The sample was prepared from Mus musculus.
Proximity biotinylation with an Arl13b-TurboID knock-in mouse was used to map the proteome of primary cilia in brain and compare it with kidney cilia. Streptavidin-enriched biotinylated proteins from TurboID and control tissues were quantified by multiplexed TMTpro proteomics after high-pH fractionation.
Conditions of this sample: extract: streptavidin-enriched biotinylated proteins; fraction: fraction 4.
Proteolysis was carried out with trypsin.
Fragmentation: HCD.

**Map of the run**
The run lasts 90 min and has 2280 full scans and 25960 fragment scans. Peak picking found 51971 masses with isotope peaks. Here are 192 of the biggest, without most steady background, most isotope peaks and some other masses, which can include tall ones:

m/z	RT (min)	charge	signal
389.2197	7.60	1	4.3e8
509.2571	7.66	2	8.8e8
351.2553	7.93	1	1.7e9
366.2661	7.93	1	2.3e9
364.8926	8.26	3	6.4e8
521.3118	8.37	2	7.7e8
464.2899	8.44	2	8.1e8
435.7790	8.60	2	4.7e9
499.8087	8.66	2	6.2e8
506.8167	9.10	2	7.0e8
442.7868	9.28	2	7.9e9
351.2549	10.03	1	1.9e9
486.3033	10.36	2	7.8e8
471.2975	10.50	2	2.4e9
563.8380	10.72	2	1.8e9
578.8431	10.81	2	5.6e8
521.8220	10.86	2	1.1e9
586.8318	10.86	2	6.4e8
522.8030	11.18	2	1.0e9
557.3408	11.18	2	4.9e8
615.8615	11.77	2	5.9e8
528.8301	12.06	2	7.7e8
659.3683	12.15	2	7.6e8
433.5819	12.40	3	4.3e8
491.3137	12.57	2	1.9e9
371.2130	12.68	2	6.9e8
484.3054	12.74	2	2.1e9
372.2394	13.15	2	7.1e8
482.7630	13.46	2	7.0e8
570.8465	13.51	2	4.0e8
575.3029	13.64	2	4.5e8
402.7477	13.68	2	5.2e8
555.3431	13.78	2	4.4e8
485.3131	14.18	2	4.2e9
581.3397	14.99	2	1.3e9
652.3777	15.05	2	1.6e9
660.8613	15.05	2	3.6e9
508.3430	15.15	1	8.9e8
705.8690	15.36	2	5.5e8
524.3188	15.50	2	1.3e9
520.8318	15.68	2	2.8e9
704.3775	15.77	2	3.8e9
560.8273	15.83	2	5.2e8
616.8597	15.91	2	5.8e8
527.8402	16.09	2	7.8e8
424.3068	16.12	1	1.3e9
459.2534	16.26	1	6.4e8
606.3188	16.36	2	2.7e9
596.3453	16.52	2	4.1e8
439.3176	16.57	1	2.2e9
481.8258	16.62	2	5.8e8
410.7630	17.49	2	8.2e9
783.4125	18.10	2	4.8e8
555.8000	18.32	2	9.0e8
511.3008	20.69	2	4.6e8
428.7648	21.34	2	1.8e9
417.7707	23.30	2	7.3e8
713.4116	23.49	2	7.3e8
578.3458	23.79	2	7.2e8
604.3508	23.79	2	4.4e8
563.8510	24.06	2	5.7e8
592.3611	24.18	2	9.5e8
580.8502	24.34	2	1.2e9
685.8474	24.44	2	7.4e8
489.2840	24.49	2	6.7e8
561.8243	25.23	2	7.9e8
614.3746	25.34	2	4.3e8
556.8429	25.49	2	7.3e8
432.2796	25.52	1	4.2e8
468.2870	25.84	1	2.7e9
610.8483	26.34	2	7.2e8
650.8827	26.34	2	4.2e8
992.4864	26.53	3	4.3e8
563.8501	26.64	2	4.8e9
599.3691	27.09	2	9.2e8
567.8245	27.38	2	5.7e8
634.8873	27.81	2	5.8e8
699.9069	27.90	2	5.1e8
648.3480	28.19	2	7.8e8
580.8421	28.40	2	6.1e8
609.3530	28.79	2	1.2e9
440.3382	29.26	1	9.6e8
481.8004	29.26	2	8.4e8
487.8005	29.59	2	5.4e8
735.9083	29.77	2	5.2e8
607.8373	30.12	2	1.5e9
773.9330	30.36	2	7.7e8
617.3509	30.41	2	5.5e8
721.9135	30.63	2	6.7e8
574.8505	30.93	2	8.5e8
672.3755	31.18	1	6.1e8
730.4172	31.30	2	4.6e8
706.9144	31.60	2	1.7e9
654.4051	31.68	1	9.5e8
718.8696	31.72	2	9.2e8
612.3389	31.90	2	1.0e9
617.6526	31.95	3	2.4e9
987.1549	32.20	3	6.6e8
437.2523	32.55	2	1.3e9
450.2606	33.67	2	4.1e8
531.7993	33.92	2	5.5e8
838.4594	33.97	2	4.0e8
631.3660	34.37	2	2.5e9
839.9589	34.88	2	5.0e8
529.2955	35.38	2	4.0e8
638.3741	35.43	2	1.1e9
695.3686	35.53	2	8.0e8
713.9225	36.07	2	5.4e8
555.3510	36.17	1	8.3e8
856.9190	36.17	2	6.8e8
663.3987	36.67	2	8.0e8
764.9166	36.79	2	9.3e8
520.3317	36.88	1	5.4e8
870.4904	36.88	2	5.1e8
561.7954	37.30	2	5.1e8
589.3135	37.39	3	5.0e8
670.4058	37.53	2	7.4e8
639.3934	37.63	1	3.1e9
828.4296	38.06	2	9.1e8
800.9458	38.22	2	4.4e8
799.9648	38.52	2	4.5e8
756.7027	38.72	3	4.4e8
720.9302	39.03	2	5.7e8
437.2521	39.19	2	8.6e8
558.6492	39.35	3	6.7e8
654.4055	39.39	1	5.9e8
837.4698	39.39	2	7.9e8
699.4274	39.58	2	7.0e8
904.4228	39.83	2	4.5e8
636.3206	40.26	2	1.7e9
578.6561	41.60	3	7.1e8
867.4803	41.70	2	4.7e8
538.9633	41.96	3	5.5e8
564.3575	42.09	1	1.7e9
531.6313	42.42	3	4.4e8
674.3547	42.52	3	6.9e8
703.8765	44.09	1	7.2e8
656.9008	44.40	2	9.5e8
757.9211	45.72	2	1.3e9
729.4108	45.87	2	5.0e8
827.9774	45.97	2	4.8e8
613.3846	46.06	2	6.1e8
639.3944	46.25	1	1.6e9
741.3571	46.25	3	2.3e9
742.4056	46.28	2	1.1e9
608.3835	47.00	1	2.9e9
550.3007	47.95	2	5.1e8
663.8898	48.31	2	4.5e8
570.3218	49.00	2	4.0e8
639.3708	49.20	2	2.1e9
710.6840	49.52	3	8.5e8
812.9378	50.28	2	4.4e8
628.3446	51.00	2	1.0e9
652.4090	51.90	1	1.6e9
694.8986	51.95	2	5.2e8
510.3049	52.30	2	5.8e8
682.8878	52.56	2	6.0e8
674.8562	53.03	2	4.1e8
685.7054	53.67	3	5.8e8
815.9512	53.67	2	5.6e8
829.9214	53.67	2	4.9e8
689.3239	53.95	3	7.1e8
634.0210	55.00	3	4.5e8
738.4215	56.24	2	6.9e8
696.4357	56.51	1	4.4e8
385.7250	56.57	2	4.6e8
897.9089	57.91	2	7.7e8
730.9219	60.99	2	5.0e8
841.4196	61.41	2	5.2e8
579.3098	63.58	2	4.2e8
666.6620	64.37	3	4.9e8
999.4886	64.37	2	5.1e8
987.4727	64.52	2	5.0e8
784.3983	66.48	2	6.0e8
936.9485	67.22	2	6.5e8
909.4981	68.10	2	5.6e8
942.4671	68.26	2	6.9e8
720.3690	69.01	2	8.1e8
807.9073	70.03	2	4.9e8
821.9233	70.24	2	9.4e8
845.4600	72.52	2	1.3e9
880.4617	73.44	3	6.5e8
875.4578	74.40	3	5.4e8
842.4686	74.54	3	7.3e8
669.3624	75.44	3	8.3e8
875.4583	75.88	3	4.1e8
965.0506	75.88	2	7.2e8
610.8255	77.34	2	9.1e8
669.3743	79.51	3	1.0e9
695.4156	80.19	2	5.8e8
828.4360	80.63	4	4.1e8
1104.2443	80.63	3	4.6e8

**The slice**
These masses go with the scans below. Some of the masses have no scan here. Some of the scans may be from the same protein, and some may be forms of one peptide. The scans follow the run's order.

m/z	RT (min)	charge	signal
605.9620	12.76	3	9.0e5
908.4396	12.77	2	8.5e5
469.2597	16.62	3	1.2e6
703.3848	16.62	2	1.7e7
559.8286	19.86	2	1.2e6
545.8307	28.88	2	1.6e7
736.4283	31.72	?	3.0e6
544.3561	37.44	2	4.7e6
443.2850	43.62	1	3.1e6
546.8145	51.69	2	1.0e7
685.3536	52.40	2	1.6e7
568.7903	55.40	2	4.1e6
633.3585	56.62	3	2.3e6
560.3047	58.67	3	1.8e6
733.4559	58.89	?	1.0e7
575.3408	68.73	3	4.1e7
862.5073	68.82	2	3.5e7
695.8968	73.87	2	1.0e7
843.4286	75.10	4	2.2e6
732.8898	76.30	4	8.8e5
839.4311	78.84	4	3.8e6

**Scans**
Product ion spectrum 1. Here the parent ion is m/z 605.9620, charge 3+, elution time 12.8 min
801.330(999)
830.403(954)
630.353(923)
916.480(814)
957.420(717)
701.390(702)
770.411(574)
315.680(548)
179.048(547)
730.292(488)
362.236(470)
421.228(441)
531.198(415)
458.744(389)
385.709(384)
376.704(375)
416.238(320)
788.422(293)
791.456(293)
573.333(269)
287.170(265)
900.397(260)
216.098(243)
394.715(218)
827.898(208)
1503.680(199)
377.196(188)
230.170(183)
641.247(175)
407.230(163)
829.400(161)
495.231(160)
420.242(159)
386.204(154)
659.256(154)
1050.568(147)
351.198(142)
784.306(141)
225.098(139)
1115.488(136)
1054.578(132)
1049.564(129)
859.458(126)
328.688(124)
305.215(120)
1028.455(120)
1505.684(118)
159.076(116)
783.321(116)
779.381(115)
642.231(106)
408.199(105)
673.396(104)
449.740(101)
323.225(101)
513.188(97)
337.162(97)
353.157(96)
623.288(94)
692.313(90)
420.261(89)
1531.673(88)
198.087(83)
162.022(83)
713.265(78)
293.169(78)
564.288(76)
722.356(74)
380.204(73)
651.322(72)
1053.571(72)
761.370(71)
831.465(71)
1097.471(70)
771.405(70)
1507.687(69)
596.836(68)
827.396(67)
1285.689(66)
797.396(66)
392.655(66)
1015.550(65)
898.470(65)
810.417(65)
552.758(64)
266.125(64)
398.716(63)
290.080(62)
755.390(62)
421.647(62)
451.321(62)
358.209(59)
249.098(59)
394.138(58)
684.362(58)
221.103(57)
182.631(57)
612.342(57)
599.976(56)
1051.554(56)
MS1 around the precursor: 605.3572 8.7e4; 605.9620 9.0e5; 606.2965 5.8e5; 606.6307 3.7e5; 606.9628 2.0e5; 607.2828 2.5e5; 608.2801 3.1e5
ID: [+304.2071]-GPNGASAGVAAQHSQC[+57.0215], probability 0.99
From: Pyruvate dehydrogenase E1 component subunit beta, mitochondrial (Pdhb, Q9D051)
Assigned peaks:
159.076: internal-AS
179.048: y1
198.087: internal-SQ-H2O
216.098: internal-SQ
225.098: internal-HS
266.125: internal-QH
290.080: y2-NH3
305.215: whole tag
337.162: internal-AQH
353.157: internal-QHS
362.236: b1
392.655: y7-NH3^2
394.138: y3
408.199: internal-AAQH
513.188: y4-H2O
531.198: y4
573.333: b3
612.342: b4-H2O
630.353: b4
641.247: y5-H2O
642.231: y5-NH3
659.256: y5
673.396: a5
684.362: b5-NH3
701.390: b5
713.265: y6-NH3
730.292: y6
755.390: b14^2
770.411: b6-H2O
783.321: y7-H2O
784.306: y7-NH3
788.422: b6
801.330: y7
810.417: b15-H2O^2
831.465: a7
859.458: b7
898.470: b8-H2O
900.397: y8
916.480: b8
957.420: y9
1015.550: b9
1028.455: y10
1097.471: y11-H2O
1115.488: y11
1285.689: b12

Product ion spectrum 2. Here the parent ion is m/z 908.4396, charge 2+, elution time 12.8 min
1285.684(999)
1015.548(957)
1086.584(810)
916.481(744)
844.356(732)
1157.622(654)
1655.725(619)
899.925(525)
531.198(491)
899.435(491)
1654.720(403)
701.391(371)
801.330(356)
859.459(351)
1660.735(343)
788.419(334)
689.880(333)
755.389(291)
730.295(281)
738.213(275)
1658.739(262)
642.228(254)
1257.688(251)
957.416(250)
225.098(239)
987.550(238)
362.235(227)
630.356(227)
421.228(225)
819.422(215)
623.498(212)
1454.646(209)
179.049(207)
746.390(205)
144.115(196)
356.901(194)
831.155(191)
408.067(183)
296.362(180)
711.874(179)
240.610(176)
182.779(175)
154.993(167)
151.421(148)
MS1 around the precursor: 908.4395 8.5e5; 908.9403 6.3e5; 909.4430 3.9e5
Same neutral mass as scan 1, in a different charge state and at about the same time. The peaks in common include scan 1's b9, b12, b14^2, y1, y4, y6, y7 and y9.
ID: [+304.2071]-GPNGASAGVAAQHSQC[+57.0215], probability 0.99
From: Pyruvate dehydrogenase E1 component subunit beta, mitochondrial (Pdhb, Q9D051)
Assigned peaks:
179.049: y1
225.098: internal-HS
362.235: b1
531.198: y4
630.356: b4
642.228: y5-NH3
701.391: b5
711.874: b13^2
730.295: y6
746.390: b14-H2O^2
755.389: b14^2
788.419: b6
801.330: y7
819.422: b15^2
859.459: b7
899.435: precursor-H2O^2
899.925: precursor-NH3^2
916.481: b8
957.416: y9
987.550: a9
1015.548: b9
1086.584: b10
1157.622: b11
1257.688: a12
1285.684: b12
1454.646: y15

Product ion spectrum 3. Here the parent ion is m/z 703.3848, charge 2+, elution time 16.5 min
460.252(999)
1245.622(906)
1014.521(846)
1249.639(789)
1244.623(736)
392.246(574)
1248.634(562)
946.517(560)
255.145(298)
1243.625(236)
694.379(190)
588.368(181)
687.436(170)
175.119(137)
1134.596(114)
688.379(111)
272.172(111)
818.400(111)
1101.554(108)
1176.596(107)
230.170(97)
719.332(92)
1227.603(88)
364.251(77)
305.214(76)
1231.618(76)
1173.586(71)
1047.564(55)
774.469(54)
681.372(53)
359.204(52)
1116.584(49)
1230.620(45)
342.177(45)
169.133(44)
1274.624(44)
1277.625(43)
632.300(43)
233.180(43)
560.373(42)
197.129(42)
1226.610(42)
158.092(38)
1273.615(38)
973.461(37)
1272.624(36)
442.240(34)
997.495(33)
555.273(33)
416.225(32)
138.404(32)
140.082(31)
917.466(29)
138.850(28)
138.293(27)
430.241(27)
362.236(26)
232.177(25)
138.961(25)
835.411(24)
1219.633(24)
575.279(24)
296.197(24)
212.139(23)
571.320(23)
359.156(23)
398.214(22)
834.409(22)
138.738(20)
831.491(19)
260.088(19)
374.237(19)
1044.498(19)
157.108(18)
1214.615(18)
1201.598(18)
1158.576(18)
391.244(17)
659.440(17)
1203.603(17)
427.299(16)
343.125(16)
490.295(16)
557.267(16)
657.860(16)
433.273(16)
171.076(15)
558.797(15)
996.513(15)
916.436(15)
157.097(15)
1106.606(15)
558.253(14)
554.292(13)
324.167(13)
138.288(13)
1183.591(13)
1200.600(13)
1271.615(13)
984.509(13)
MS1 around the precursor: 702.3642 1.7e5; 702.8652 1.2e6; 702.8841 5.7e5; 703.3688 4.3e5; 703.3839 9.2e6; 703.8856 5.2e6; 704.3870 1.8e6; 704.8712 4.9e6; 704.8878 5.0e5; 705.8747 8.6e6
ID: [+304.2071]-SPVVSGDTSPR, probability 0.99
From: Microtubule-associated protein tau (Mapt, P10637)
Assigned peaks:
157.108: y1-H2O
158.092: y1-NH3
169.133: internal-PV-CO
175.119: y1
197.129: internal-PV
255.145: y2-NH3
260.088: internal-SGD
272.172: y2
296.197: internal-PVV
305.214: whole tag
342.177: y3-NH3
359.156: internal-VSGD
359.204: y3
364.251: a1
392.246: b1
442.240: y4-H2O
460.252: y4
557.267: y5-H2O
558.253: y5-NH3
560.373: a3
575.279: y5
588.368: b3
632.300: y6
659.440: a4
687.436: b4
694.379: precursor-H2O^2
719.332: y7
774.469: b5
818.400: y8
831.491: b6
917.466: y9
946.517: b7
996.513: y10-H2O
997.495: y10-NH3
1014.521: y10
1047.564: b8
1106.606: a9
1116.584: b9-H2O
1134.596: b9

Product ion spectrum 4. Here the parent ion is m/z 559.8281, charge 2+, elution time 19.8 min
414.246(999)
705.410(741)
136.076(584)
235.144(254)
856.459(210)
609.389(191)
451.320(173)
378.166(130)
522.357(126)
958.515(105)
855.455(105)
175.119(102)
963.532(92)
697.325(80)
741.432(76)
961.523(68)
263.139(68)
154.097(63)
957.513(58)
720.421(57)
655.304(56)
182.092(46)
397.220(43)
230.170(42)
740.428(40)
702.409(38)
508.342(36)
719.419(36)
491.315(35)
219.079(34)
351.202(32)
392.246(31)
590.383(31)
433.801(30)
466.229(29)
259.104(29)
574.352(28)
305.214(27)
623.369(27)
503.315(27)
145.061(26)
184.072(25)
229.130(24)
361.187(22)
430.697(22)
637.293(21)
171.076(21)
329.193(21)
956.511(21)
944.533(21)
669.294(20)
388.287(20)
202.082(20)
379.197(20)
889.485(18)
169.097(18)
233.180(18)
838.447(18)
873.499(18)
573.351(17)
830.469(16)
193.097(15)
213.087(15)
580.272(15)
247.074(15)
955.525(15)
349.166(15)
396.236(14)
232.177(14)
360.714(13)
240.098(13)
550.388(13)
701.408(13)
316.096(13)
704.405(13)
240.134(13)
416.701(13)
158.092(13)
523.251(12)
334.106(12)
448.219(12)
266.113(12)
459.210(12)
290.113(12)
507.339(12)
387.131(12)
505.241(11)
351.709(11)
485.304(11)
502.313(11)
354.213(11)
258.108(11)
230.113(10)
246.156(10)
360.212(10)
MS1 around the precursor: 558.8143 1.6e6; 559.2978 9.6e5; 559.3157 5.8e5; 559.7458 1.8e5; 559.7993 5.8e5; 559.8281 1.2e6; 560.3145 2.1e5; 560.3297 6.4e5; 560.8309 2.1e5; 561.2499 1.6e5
ID: [+304.2071]-SVVDPAAR, probability 0.95
From: PRELI domain containing protein 3A (Prelid3a, Q8VE85)
Assigned peaks:
158.092: y1-NH3
175.119: y1
229.130: y2-NH3
240.134: internal-PAA
246.156: y2
305.214: whole tag
392.246: b1
396.236: y4-H2O
397.220: y4-NH3
414.246: y4
491.315: b2
590.383: b3
705.410: b4
873.499: b6
944.533: b7

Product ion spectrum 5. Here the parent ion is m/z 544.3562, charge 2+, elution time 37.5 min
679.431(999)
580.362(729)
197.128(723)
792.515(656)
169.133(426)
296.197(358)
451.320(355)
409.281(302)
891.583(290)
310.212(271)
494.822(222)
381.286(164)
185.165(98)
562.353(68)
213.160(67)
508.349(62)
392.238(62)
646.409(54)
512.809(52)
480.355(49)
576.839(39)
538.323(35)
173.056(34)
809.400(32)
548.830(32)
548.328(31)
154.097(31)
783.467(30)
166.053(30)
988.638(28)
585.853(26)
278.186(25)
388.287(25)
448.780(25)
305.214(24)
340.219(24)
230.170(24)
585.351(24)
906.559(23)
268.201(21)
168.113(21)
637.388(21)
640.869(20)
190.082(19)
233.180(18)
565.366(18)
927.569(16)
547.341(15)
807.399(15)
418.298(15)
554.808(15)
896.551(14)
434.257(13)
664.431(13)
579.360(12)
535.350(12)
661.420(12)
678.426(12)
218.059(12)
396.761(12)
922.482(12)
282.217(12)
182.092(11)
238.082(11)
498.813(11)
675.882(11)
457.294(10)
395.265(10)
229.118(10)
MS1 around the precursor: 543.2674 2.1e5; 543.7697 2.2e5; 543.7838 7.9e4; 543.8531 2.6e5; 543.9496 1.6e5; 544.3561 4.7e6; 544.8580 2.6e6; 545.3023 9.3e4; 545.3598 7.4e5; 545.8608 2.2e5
ID: VPVIVEK[+304.2071], probability 0.99
From: Gamma-aminobutyric acid receptor-associated protein-like 1 (Gabarapl1, Q8R3R8) (or a close relative)
Assigned peaks:
169.133: a2
185.165: internal-VI-CO
197.128: b2
213.160: internal-VI
229.118: internal-VE
268.201: a3
278.186: b3-H2O
296.197: b3
305.214: whole tag
310.212: internal-PVI
381.286: a4
396.761: y4^2
409.281: b4
451.320: y1
480.355: a5
494.822: y6^2
508.349: b5
535.350: precursor-H2O^2
538.323: internal-PVIVE
562.353: y2-H2O
580.362: y2
637.388: b6
661.420: y3-H2O
679.431: y3
792.515: y4
891.583: y5
988.638: y6

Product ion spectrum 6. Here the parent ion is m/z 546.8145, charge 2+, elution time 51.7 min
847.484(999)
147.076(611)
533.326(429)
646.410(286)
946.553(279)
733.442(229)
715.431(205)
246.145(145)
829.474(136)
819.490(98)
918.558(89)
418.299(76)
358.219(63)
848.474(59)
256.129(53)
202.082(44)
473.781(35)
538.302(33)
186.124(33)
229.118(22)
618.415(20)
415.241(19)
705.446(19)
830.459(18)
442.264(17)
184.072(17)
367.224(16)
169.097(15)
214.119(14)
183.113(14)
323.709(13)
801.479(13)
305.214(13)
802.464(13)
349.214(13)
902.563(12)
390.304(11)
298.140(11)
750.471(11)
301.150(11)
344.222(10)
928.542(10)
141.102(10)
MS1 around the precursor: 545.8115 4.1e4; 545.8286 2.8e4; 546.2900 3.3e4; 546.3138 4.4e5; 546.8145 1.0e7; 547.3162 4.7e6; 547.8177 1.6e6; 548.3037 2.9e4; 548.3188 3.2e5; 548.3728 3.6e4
ID: [+304.2071]-LDLSNVQ, probability 0.99
From: Microtubule-associated protein tau (Mapt, P10637)
Assigned peaks:
147.076: y1
184.072: internal-SN-H2O
186.124: internal-NV-CO
202.082: internal-SN
214.119: internal-NV
229.118: y2-NH3
246.145: y2
301.150: internal-SNV
305.214: whole tag
390.304: a1
418.299: b1
533.326: b2
538.302: precursor-NH3^2
618.415: a3
646.410: b3
705.446: a4
715.431: b4-H2O
733.442: b4
819.490: a5
829.474: b5-H2O
830.459: b5-NH3
847.484: b5
918.558: a6
928.542: b6-H2O
946.553: b6

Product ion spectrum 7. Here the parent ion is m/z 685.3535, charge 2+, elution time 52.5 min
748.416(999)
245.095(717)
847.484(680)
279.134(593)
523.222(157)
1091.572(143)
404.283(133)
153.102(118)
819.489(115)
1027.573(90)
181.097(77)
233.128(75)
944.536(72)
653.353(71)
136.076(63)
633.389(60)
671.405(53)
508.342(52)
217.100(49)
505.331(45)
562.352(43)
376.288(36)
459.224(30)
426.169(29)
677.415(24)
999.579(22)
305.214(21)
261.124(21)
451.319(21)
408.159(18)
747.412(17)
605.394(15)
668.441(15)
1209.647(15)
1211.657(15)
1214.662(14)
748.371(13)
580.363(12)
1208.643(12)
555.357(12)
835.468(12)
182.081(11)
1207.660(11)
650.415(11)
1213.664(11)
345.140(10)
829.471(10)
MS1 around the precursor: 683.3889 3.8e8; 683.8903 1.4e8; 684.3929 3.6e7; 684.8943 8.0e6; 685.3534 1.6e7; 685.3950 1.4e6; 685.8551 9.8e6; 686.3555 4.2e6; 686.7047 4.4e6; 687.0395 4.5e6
ID: [+304.2071]-VTGADVPM[+15.9949]PY, probability 0.99
From: Pyruvate dehydrogenase E1 component subunit beta, mitochondrial (Pdhb, Q9D051)
Assigned peaks:
136.076: imm Y
182.081: y1
217.100: internal-PM[+15.9949]-CO
245.095: internal-PM[+15.9949]
261.124: y2-H2O
279.134: y2
305.214: whole tag
345.140: internal-TGAD
376.288: a1
404.283: b1
408.159: y3-H2O
426.169: y3
459.224: y4-CH4SO
505.331: b2
523.222: y4
562.352: b3
605.394: a4
633.389: b4
653.353: precursor-CH4SO^2
748.416: b5
819.489: a6
829.471: b6-H2O
847.484: b6
944.536: b7
1027.573: b8-CH4SO
1091.572: b8

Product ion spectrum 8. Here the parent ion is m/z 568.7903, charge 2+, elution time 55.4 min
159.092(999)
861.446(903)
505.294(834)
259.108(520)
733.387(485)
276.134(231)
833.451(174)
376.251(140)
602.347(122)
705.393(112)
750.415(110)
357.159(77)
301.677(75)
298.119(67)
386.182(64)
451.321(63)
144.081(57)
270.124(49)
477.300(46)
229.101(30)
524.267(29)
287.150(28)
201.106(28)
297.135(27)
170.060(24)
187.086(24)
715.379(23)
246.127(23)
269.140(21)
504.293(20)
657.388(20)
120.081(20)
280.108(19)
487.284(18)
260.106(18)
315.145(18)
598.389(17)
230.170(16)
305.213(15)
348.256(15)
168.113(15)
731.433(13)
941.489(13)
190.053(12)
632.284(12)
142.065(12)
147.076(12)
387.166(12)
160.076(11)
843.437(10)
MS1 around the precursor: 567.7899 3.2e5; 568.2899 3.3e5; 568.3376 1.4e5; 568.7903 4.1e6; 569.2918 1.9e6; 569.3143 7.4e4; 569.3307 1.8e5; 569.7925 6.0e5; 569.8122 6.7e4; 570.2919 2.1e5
ID: [+304.2071]-AEPMQWA, probability 0.95
From: Cysteine and histidine-rich domain-containing protein 1 (Chordc1, Q9D1P4)
Assigned peaks:
159.092: imm W
201.106: internal-PM-CO
229.101: internal-PM
260.106: internal-MQ
276.134: y2
287.150: internal-QW-CO
305.213: whole tag
315.145: internal-QW
348.256: a1
357.159: internal-PMQ
376.251: b1
386.182: y3-H2O
387.166: y3-NH3
477.300: a2
487.284: b2-H2O
505.294: b2
602.347: b3
632.284: y5
705.393: a4
715.379: b4-H2O
733.387: b4
833.451: a5
843.437: b5-H2O
861.446: b5

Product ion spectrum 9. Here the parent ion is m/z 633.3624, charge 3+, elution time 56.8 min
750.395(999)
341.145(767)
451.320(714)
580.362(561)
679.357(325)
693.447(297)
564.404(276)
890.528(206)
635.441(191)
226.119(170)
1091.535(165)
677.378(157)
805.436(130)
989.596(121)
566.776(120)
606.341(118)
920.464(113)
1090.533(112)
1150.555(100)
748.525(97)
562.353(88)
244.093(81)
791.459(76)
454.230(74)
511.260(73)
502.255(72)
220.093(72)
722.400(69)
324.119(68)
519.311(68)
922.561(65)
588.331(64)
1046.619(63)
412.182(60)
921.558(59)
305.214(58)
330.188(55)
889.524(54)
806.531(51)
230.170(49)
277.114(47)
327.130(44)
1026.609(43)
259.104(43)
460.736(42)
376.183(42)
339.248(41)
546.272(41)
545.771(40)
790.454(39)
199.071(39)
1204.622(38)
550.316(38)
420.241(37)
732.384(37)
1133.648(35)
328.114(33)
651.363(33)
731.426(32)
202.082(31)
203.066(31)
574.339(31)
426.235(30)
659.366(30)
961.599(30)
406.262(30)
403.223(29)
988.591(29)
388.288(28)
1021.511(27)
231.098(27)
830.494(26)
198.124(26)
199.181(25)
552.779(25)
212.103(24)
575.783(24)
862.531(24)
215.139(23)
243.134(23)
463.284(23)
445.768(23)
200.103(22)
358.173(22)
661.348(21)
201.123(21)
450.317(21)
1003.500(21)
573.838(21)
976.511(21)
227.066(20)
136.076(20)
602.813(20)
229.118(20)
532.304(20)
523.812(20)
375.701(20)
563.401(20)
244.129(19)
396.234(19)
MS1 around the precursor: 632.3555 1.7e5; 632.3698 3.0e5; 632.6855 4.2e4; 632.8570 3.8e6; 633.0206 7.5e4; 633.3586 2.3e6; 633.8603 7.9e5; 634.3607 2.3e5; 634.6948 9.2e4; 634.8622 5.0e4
ID: [+304.2071]-DVSAQDTELALK[+304.2071], probability 0.99
From: L-threonine aldolase (Tha1, Q6XPS7)
Assigned peaks:
305.214: whole tag
420.241: b1
451.320: y1
519.311: b2
564.404: y2
588.331: b3-H2O
606.341: b3
635.441: y3
659.366: b4-H2O
677.378: b4
748.525: y4
805.436: b5
920.464: b6
1003.500: b7-H2O
1021.511: b7
1150.555: b8

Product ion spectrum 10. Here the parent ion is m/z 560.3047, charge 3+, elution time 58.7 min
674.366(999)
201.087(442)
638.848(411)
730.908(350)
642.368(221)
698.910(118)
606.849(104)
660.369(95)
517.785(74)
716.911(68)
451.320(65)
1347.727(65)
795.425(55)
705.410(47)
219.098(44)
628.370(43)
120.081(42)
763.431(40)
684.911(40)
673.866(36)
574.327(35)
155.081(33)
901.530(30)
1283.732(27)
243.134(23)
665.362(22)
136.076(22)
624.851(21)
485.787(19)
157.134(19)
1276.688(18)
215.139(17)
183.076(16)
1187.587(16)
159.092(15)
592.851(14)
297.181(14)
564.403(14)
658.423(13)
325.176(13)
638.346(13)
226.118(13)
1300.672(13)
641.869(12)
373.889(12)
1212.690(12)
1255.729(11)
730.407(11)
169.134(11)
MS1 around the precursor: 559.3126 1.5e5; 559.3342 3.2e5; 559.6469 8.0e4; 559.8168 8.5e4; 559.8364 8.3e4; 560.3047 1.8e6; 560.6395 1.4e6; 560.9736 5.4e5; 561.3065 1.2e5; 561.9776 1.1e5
ID: [+304.2071]-TIRPM[+15.9949]DIEAIEA, probability 0.95
From: Pyruvate dehydrogenase E1 component subunit beta, mitochondrial (Pdhb, Q9D051)
Assigned peaks:
201.087: y2-H2O
215.139: internal-IE-CO
219.098: y2
243.134: internal-IE
517.785: b6^2
574.327: b7^2
638.848: b8^2
658.423: b3-NH3
665.362: b9-H2O^2
674.366: b9^2
730.908: b10^2
795.425: b11^2
901.530: b5-H2O
1212.690: b8-CH4SO
1276.688: b8
1283.732: b9-CH4SO
1347.727: b9

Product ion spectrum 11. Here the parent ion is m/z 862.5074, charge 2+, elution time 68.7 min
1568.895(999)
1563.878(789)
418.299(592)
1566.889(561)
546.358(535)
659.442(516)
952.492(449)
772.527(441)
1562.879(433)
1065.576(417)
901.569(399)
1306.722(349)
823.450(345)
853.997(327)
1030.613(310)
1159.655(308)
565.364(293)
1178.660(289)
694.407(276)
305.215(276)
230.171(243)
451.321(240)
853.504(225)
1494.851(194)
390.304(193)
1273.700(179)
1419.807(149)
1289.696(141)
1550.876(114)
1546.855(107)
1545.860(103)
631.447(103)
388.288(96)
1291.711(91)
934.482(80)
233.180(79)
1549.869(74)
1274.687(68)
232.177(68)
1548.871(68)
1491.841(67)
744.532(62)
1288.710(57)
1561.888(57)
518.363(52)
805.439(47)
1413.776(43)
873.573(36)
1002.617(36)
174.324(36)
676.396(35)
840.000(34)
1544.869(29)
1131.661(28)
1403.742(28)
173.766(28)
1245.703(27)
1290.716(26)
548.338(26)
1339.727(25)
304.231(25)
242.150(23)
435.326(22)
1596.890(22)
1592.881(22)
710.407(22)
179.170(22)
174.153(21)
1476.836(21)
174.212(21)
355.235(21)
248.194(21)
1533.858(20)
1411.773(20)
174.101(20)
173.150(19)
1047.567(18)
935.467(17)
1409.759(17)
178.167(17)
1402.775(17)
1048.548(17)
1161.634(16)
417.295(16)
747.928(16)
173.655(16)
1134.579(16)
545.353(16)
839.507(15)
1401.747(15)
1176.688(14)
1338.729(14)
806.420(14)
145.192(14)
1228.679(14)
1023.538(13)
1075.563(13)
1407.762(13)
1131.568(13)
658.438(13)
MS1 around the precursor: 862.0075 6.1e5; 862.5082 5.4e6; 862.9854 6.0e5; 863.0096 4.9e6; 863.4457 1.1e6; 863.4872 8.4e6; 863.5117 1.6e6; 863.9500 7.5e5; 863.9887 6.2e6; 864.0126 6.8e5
ID: [+304.2071]-LQLLEEENK[+304.2071], probability 0.99
From: Mitochondrial fission factor (Mff, Q6PCP5)
Assigned peaks:
242.150: internal-QL
305.215: whole tag
355.235: internal-QLL
390.304: a1
418.299: b1
451.321: y1
518.363: a2
546.358: b2
548.338: y2-NH3
565.364: y2
631.447: a3
659.442: b3
676.396: y3-H2O
694.407: y3
744.532: a4
772.527: b4
805.439: y4-H2O
806.420: y4-NH3
823.450: y4
853.504: precursor-H2O^2
853.997: precursor-NH3^2
873.573: a5
901.569: b5
934.482: y5-H2O
935.467: y5-NH3
952.492: y5
1002.617: a6
1030.613: b6
1047.567: y6-H2O
1048.548: y6-NH3
1065.576: y6
1131.661: a7
1159.655: b7
1161.634: y7-NH3
1178.660: y7
1245.703: a8
1273.700: b8
1288.710: y8-H2O
1289.696: y8-NH3
1306.722: y8

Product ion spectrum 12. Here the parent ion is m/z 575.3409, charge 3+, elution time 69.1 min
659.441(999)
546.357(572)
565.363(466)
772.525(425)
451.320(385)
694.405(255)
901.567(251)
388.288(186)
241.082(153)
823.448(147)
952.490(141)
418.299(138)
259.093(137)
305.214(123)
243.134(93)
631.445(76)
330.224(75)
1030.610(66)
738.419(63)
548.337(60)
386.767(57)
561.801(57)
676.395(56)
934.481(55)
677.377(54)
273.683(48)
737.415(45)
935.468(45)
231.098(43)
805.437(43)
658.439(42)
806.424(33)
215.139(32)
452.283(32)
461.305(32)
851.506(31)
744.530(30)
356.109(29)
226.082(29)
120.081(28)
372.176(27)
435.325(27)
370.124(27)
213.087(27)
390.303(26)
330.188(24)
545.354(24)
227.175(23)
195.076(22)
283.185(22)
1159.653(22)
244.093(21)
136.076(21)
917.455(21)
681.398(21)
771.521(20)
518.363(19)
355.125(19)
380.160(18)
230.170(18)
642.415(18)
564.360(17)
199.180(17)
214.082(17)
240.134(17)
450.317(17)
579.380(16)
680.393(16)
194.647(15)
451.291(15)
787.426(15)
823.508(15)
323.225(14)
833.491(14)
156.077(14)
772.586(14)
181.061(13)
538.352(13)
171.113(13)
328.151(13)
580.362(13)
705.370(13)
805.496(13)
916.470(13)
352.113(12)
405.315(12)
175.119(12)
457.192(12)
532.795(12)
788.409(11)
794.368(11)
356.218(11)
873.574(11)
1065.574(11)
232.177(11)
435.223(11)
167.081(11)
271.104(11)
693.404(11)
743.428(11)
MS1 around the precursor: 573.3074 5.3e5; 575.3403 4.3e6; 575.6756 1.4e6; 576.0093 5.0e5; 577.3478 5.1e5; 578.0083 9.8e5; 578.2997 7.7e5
The same neutral mass as scan 11, at another charge and at about the same time. Recurring here: that scan's b6, b7, y1, y2, y3, y4, y5 and y6.
ID: [+304.2071]-LQLLEEENK[+304.2071], probability 0.99
From: Mitochondrial fission factor (Mff, Q6PCP5)
Assigned peaks:
199.180: internal-LL-CO
215.139: internal-LE-CO
226.082: internal-EN-H2O
227.175: internal-LL
231.098: internal-EE-CO
241.082: internal-EE-H2O
243.134: internal-LE
244.093: internal-EN
259.093: internal-EE
283.185: y2^2
305.214: whole tag
356.218: internal-LLE
372.176: internal-LEE
390.303: a1
418.299: b1
451.320: y1
518.363: a2
546.357: b2
548.337: y2-NH3
565.363: y2
631.445: a3
642.415: b3-NH3
659.441: b3
676.395: y3-H2O
677.377: y3-NH3
694.405: y3
744.530: a4
772.525: b4
805.437: y4-H2O
806.424: y4-NH3
823.448: y4
873.574: a5
901.567: b5
934.481: y5-H2O
935.468: y5-NH3
952.490: y5
1030.610: b6
1065.574: y6
1159.653: b7

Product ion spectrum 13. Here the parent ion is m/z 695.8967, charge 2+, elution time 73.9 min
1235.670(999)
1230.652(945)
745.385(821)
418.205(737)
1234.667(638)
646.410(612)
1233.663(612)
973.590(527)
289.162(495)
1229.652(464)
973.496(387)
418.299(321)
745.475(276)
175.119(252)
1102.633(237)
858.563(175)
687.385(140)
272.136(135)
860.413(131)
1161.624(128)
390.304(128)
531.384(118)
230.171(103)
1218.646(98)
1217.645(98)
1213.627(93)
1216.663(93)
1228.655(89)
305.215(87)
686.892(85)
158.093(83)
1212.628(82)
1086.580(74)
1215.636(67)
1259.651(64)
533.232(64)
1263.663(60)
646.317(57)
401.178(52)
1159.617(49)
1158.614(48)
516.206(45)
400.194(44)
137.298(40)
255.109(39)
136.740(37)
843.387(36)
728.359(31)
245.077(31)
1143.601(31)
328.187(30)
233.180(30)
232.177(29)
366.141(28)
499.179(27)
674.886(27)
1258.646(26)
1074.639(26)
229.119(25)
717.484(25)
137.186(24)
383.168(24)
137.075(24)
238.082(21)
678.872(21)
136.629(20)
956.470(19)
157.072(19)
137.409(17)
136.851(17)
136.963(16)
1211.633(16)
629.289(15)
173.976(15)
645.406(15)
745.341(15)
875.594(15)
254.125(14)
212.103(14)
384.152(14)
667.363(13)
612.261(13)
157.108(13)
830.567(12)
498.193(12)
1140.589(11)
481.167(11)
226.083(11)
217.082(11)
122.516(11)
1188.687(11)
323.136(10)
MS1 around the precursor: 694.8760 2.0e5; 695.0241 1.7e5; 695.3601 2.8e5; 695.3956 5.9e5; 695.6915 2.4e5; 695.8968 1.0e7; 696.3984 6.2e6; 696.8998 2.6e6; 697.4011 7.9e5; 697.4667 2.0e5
ID: [+304.2071]-ILDVLDENR, probability 0.99
From: Mitochondrial fission factor (Mff, Q6PCP5)
Assigned peaks:
157.108: y1-H2O
158.093: y1-NH3
175.119: y1
217.082: internal-DE-CO
229.119: internal-LD
245.077: internal-DE
272.136: y2-NH3
289.162: y2
305.215: whole tag
328.187: internal-LDV
390.304: a1
400.194: y3-H2O
401.178: y3-NH3
418.205: y3
418.299: b1
516.206: y4-NH3
531.384: b2
533.232: y4
629.289: y5-NH3
646.317: y5
646.410: b3
686.892: precursor-H2O^2
687.385: precursor-NH3^2
717.484: a4
728.359: y6-NH3
745.385: y6
745.475: b4
830.567: a5
843.387: y7-NH3
858.563: b5
860.413: y7
956.470: y8-NH3
973.496: y8
973.590: b6
1074.639: a7
1102.633: b7

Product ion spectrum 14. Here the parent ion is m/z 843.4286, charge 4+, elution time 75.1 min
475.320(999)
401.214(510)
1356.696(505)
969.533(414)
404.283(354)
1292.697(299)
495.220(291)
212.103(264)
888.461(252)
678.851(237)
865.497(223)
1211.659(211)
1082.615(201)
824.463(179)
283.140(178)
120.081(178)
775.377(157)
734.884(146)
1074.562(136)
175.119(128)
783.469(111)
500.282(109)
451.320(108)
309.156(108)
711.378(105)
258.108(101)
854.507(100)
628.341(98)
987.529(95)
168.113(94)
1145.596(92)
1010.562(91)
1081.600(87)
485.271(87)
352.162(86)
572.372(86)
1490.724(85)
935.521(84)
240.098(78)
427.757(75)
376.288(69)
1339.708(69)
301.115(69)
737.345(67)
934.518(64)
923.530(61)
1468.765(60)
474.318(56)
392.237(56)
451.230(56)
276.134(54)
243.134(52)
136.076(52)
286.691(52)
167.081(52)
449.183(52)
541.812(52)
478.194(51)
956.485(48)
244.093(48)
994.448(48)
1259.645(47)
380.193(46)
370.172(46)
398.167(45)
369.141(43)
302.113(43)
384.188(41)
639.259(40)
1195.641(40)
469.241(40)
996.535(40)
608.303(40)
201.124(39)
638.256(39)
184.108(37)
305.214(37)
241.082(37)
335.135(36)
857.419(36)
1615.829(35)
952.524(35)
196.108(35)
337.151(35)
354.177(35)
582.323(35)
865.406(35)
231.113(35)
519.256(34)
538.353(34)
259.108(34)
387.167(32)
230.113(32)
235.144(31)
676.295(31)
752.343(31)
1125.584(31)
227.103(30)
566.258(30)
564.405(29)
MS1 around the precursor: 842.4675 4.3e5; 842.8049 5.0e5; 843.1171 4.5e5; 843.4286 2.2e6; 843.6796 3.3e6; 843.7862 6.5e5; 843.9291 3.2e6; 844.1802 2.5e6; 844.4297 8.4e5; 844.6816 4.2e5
ID: [+304.2071]-VAPPNADLEQEFQDGVPNASVIM[+15.9949]QVPER, probability 0.99
From: Mitochondrial fission factor (Mff, Q6PCP5)
Assigned peaks:
120.081: imm F
175.119: y1
184.108: internal-PN-CO
212.103: internal-PN
227.103: internal-PE
230.113: internal-EQ-CO
240.098: internal-EQ-H2O
243.134: internal-LE
244.093: internal-QD
258.108: internal-EQ
276.134: internal-FQ
283.140: internal-PNA
301.115: internal-NAD
305.214: whole tag
309.156: internal-PPN
370.172: internal-PNAS
376.288: a1
380.193: internal-APPN
384.188: y3-NH3
398.167: internal-PNAD
401.214: y3
404.283: b1
469.241: internal-PNASV
475.320: b2
495.220: internal-PPNAD
500.282: y4
572.372: b3
582.323: internal-PNASVI
608.303: internal-PPNADL
628.341: y5
678.851: y12^2
711.378: y6-CH4SO
775.377: y6
783.469: b5
824.463: y7-CH4SO
854.507: b6
888.461: y7
923.530: y8-CH4SO
969.533: b7
987.529: y8
1010.562: y9-CH4SO
1074.562: y9
1081.600: y10-CH4SO
1082.615: b8
1145.596: y10
1195.641: y11-CH4SO
1211.659: b9
1259.645: y11
1292.697: y12-CH4SO
1339.708: b10
1356.696: y12
1468.765: b11
1615.829: b12

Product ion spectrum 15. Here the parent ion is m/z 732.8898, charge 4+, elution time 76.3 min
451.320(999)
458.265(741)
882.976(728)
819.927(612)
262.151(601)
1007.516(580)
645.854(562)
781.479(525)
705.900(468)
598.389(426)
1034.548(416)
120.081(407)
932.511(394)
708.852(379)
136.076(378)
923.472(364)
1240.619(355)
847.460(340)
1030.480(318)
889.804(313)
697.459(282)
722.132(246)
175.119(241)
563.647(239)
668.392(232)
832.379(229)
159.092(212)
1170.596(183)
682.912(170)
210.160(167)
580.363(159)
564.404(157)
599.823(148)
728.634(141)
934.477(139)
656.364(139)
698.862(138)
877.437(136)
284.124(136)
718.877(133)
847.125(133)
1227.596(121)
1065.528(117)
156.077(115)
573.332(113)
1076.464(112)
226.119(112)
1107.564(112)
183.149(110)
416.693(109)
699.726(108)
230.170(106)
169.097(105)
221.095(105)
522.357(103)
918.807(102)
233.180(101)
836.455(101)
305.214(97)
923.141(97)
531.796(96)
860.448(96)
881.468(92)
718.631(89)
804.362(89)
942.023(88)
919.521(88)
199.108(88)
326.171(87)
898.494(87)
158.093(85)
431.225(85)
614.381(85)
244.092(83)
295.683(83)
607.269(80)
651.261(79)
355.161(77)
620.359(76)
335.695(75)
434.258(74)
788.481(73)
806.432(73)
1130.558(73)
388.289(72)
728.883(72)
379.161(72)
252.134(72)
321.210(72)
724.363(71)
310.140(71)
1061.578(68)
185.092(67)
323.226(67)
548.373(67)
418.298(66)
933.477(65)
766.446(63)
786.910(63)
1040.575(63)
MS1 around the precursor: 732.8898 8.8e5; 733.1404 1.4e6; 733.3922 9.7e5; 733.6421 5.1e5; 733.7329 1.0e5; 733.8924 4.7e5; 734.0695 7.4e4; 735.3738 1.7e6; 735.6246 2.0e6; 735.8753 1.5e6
ID: [+304.2071]-ERPLDFLDLERPLPTPQSEESR, probability 0.99
From: Mitochondrial fission factor (Mff, Q6PCP5)
Assigned peaks:
120.081: imm F
158.093: y1-NH3
175.119: y1
262.151: y2
295.683: b2^2
305.214: whole tag
326.171: internal-PLD
335.695: b3-NH3^2
416.693: y7^2
434.258: b1
458.265: b5^2
531.796: b6^2
563.647: b11^3
573.332: b2-NH3
607.269: y5
645.854: b8^2
698.862: y12^2
699.726: b15^3
728.634: precursor-NH3^4
728.883: precursor-NH3^4 M+1
819.927: y14^2
832.379: y7
836.455: b11-NH3^2
877.437: y15^2
889.804: b20^3
898.494: b5-NH3
918.807: b21^3
1007.516: y17^2
1030.480: y9
1040.575: b15-NH3^2
1240.619: y11

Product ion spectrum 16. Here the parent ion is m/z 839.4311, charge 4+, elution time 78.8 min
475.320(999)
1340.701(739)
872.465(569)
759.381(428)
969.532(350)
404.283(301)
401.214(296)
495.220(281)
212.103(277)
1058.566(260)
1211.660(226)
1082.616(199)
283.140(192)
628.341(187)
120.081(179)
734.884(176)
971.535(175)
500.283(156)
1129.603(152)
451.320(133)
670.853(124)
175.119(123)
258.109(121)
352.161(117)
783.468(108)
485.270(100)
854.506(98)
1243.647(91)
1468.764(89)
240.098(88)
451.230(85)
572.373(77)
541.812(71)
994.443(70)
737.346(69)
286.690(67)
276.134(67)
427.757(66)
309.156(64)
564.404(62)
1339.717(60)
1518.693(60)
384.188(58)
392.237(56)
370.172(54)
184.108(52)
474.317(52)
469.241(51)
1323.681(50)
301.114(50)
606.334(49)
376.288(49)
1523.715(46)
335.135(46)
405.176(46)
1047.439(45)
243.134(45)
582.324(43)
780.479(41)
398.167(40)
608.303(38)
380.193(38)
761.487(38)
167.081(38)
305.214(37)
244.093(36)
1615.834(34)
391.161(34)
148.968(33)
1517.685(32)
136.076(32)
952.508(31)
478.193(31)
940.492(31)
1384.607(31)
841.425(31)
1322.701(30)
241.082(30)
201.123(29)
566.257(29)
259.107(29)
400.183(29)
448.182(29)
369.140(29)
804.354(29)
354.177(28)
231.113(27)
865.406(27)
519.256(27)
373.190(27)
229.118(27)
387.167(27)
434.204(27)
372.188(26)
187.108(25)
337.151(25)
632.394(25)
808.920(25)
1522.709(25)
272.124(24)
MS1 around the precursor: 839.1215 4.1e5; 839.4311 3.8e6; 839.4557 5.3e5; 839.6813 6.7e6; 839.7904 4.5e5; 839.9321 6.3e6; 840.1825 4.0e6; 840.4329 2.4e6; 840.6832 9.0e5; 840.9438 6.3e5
Compared with scan 14, the neutral mass is about 15.99 Da lighter. The peaks in common include that scan's b9, b10, b11, b12, y1, y3, y4 and y5. Moved by the same mass: that scan's y6 to 759.381, y7 to 872.465, y8 to 971.535, y9 to 1058.566, y10 to 1129.603.
ID: [+304.2071]-VAPPNADLEQEFQDGVPNASVIMQVPER, probability 0.99
From: Mitochondrial fission factor (Mff, Q6PCP5)
Assigned peaks:
120.081: imm F
175.119: y1
184.108: internal-PN-CO
187.108: internal-SV
201.123: internal-DL-CO
212.103: internal-PN
229.118: internal-DL
240.098: internal-EQ-H2O
243.134: internal-LE
244.093: internal-QD
258.109: internal-EQ
272.124: internal-DGV
276.134: internal-FQ
283.140: internal-PNA
301.114: internal-NAD
305.214: whole tag
309.156: internal-PPN
370.172: internal-PNAS
372.188: internal-NASV
373.190: internal-IMQ
376.288: a1
380.193: y6^2
384.188: y3-NH3
387.167: internal-QEF-H2O
391.161: internal-FQD
398.167: internal-PNAD
400.183: internal-QDGV
401.214: y3
404.283: b1
405.176: internal-QEF
448.182: internal-FQDG
469.241: internal-PNASV
475.320: b2
495.220: internal-PPNAD
500.283: y4
572.373: b3
582.324: internal-PNASVI
608.303: internal-PPNADL
628.341: y5
670.853: y12^2
759.381: y6
783.468: b5
854.506: b6
872.465: y7
952.508: b7-NH3
969.532: b7
971.535: y8
1058.566: y9
1082.616: b8
1129.603: y10
1211.660: b9
1243.647: y11
1322.701: b10-NH3
1323.681: y12-NH3
1339.717: b10
1340.701: y12
1468.764: b11
1615.834: b12

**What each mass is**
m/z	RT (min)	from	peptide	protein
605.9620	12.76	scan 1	[+304.2071]-GPNGASAGVAAQHSQC[+57.0215]	Pdhb
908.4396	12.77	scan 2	[+304.2071]-GPNGASAGVAAQHSQC[+57.0215]	Pdhb
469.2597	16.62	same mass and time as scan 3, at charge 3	[+304.2071]-SPVVSGDTSPR	Mapt
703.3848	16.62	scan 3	[+304.2071]-SPVVSGDTSPR	Mapt
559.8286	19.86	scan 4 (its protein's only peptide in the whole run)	[+304.2071]-SVVDPAAR	Prelid3a (rests on one peptide)
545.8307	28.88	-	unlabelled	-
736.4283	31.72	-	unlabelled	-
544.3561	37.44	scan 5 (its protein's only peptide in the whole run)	VPVIVEK[+304.2071]	Gabarapl1 (or a close relative) (rests on one peptide)
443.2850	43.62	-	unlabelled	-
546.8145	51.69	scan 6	[+304.2071]-LDLSNVQ	Mapt
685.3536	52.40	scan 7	[+304.2071]-VTGADVPM[+15.9949]PY	Pdhb
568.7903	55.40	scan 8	[+304.2071]-AEPMQWA	Chordc1
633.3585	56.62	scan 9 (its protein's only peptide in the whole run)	[+304.2071]-DVSAQDTELALK[+304.2071]	Tha1 (rests on one peptide)
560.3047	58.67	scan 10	[+304.2071]-TIRPM[+15.9949]DIEAIEA	Pdhb
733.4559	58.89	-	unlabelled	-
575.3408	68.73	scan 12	[+304.2071]-LQLLEEENK[+304.2071]	Mff
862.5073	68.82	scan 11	[+304.2071]-LQLLEEENK[+304.2071]	Mff
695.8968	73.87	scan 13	[+304.2071]-ILDVLDENR	Mff
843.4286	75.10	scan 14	[+304.2071]-VAPPNADLEQEFQDGVPNASVIM[+15.9949]QVPER	Mff
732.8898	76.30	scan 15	[+304.2071]-ERPLDFLDLERPLPTPQSEESR	Mff
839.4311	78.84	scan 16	[+304.2071]-VAPPNADLEQEFQDGVPNASVIMQVPER	Mff

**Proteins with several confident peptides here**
- Scans 1, 2, 7 and 10: 3 peptides of Pyruvate dehydrogenase E1 component subunit beta, mitochondrial (Pdhb, Q9D051). These scans cover residues 146-161, 270-281 and 325-334 of its 359 residues.
- Scans 3 and 6: 2 peptides of Microtubule-associated protein tau (Mapt, P10637). These scans cover residues 574-580 and 688-698 of its 733 residues.
- Scans 11, 12, 13, 14, 15 and 16: 4 peptides of Mitochondrial fission factor (Mff, Q6PCP5). These scans cover residues 29-56, 98-119, 191-199 and 256-264 of its 291 residues.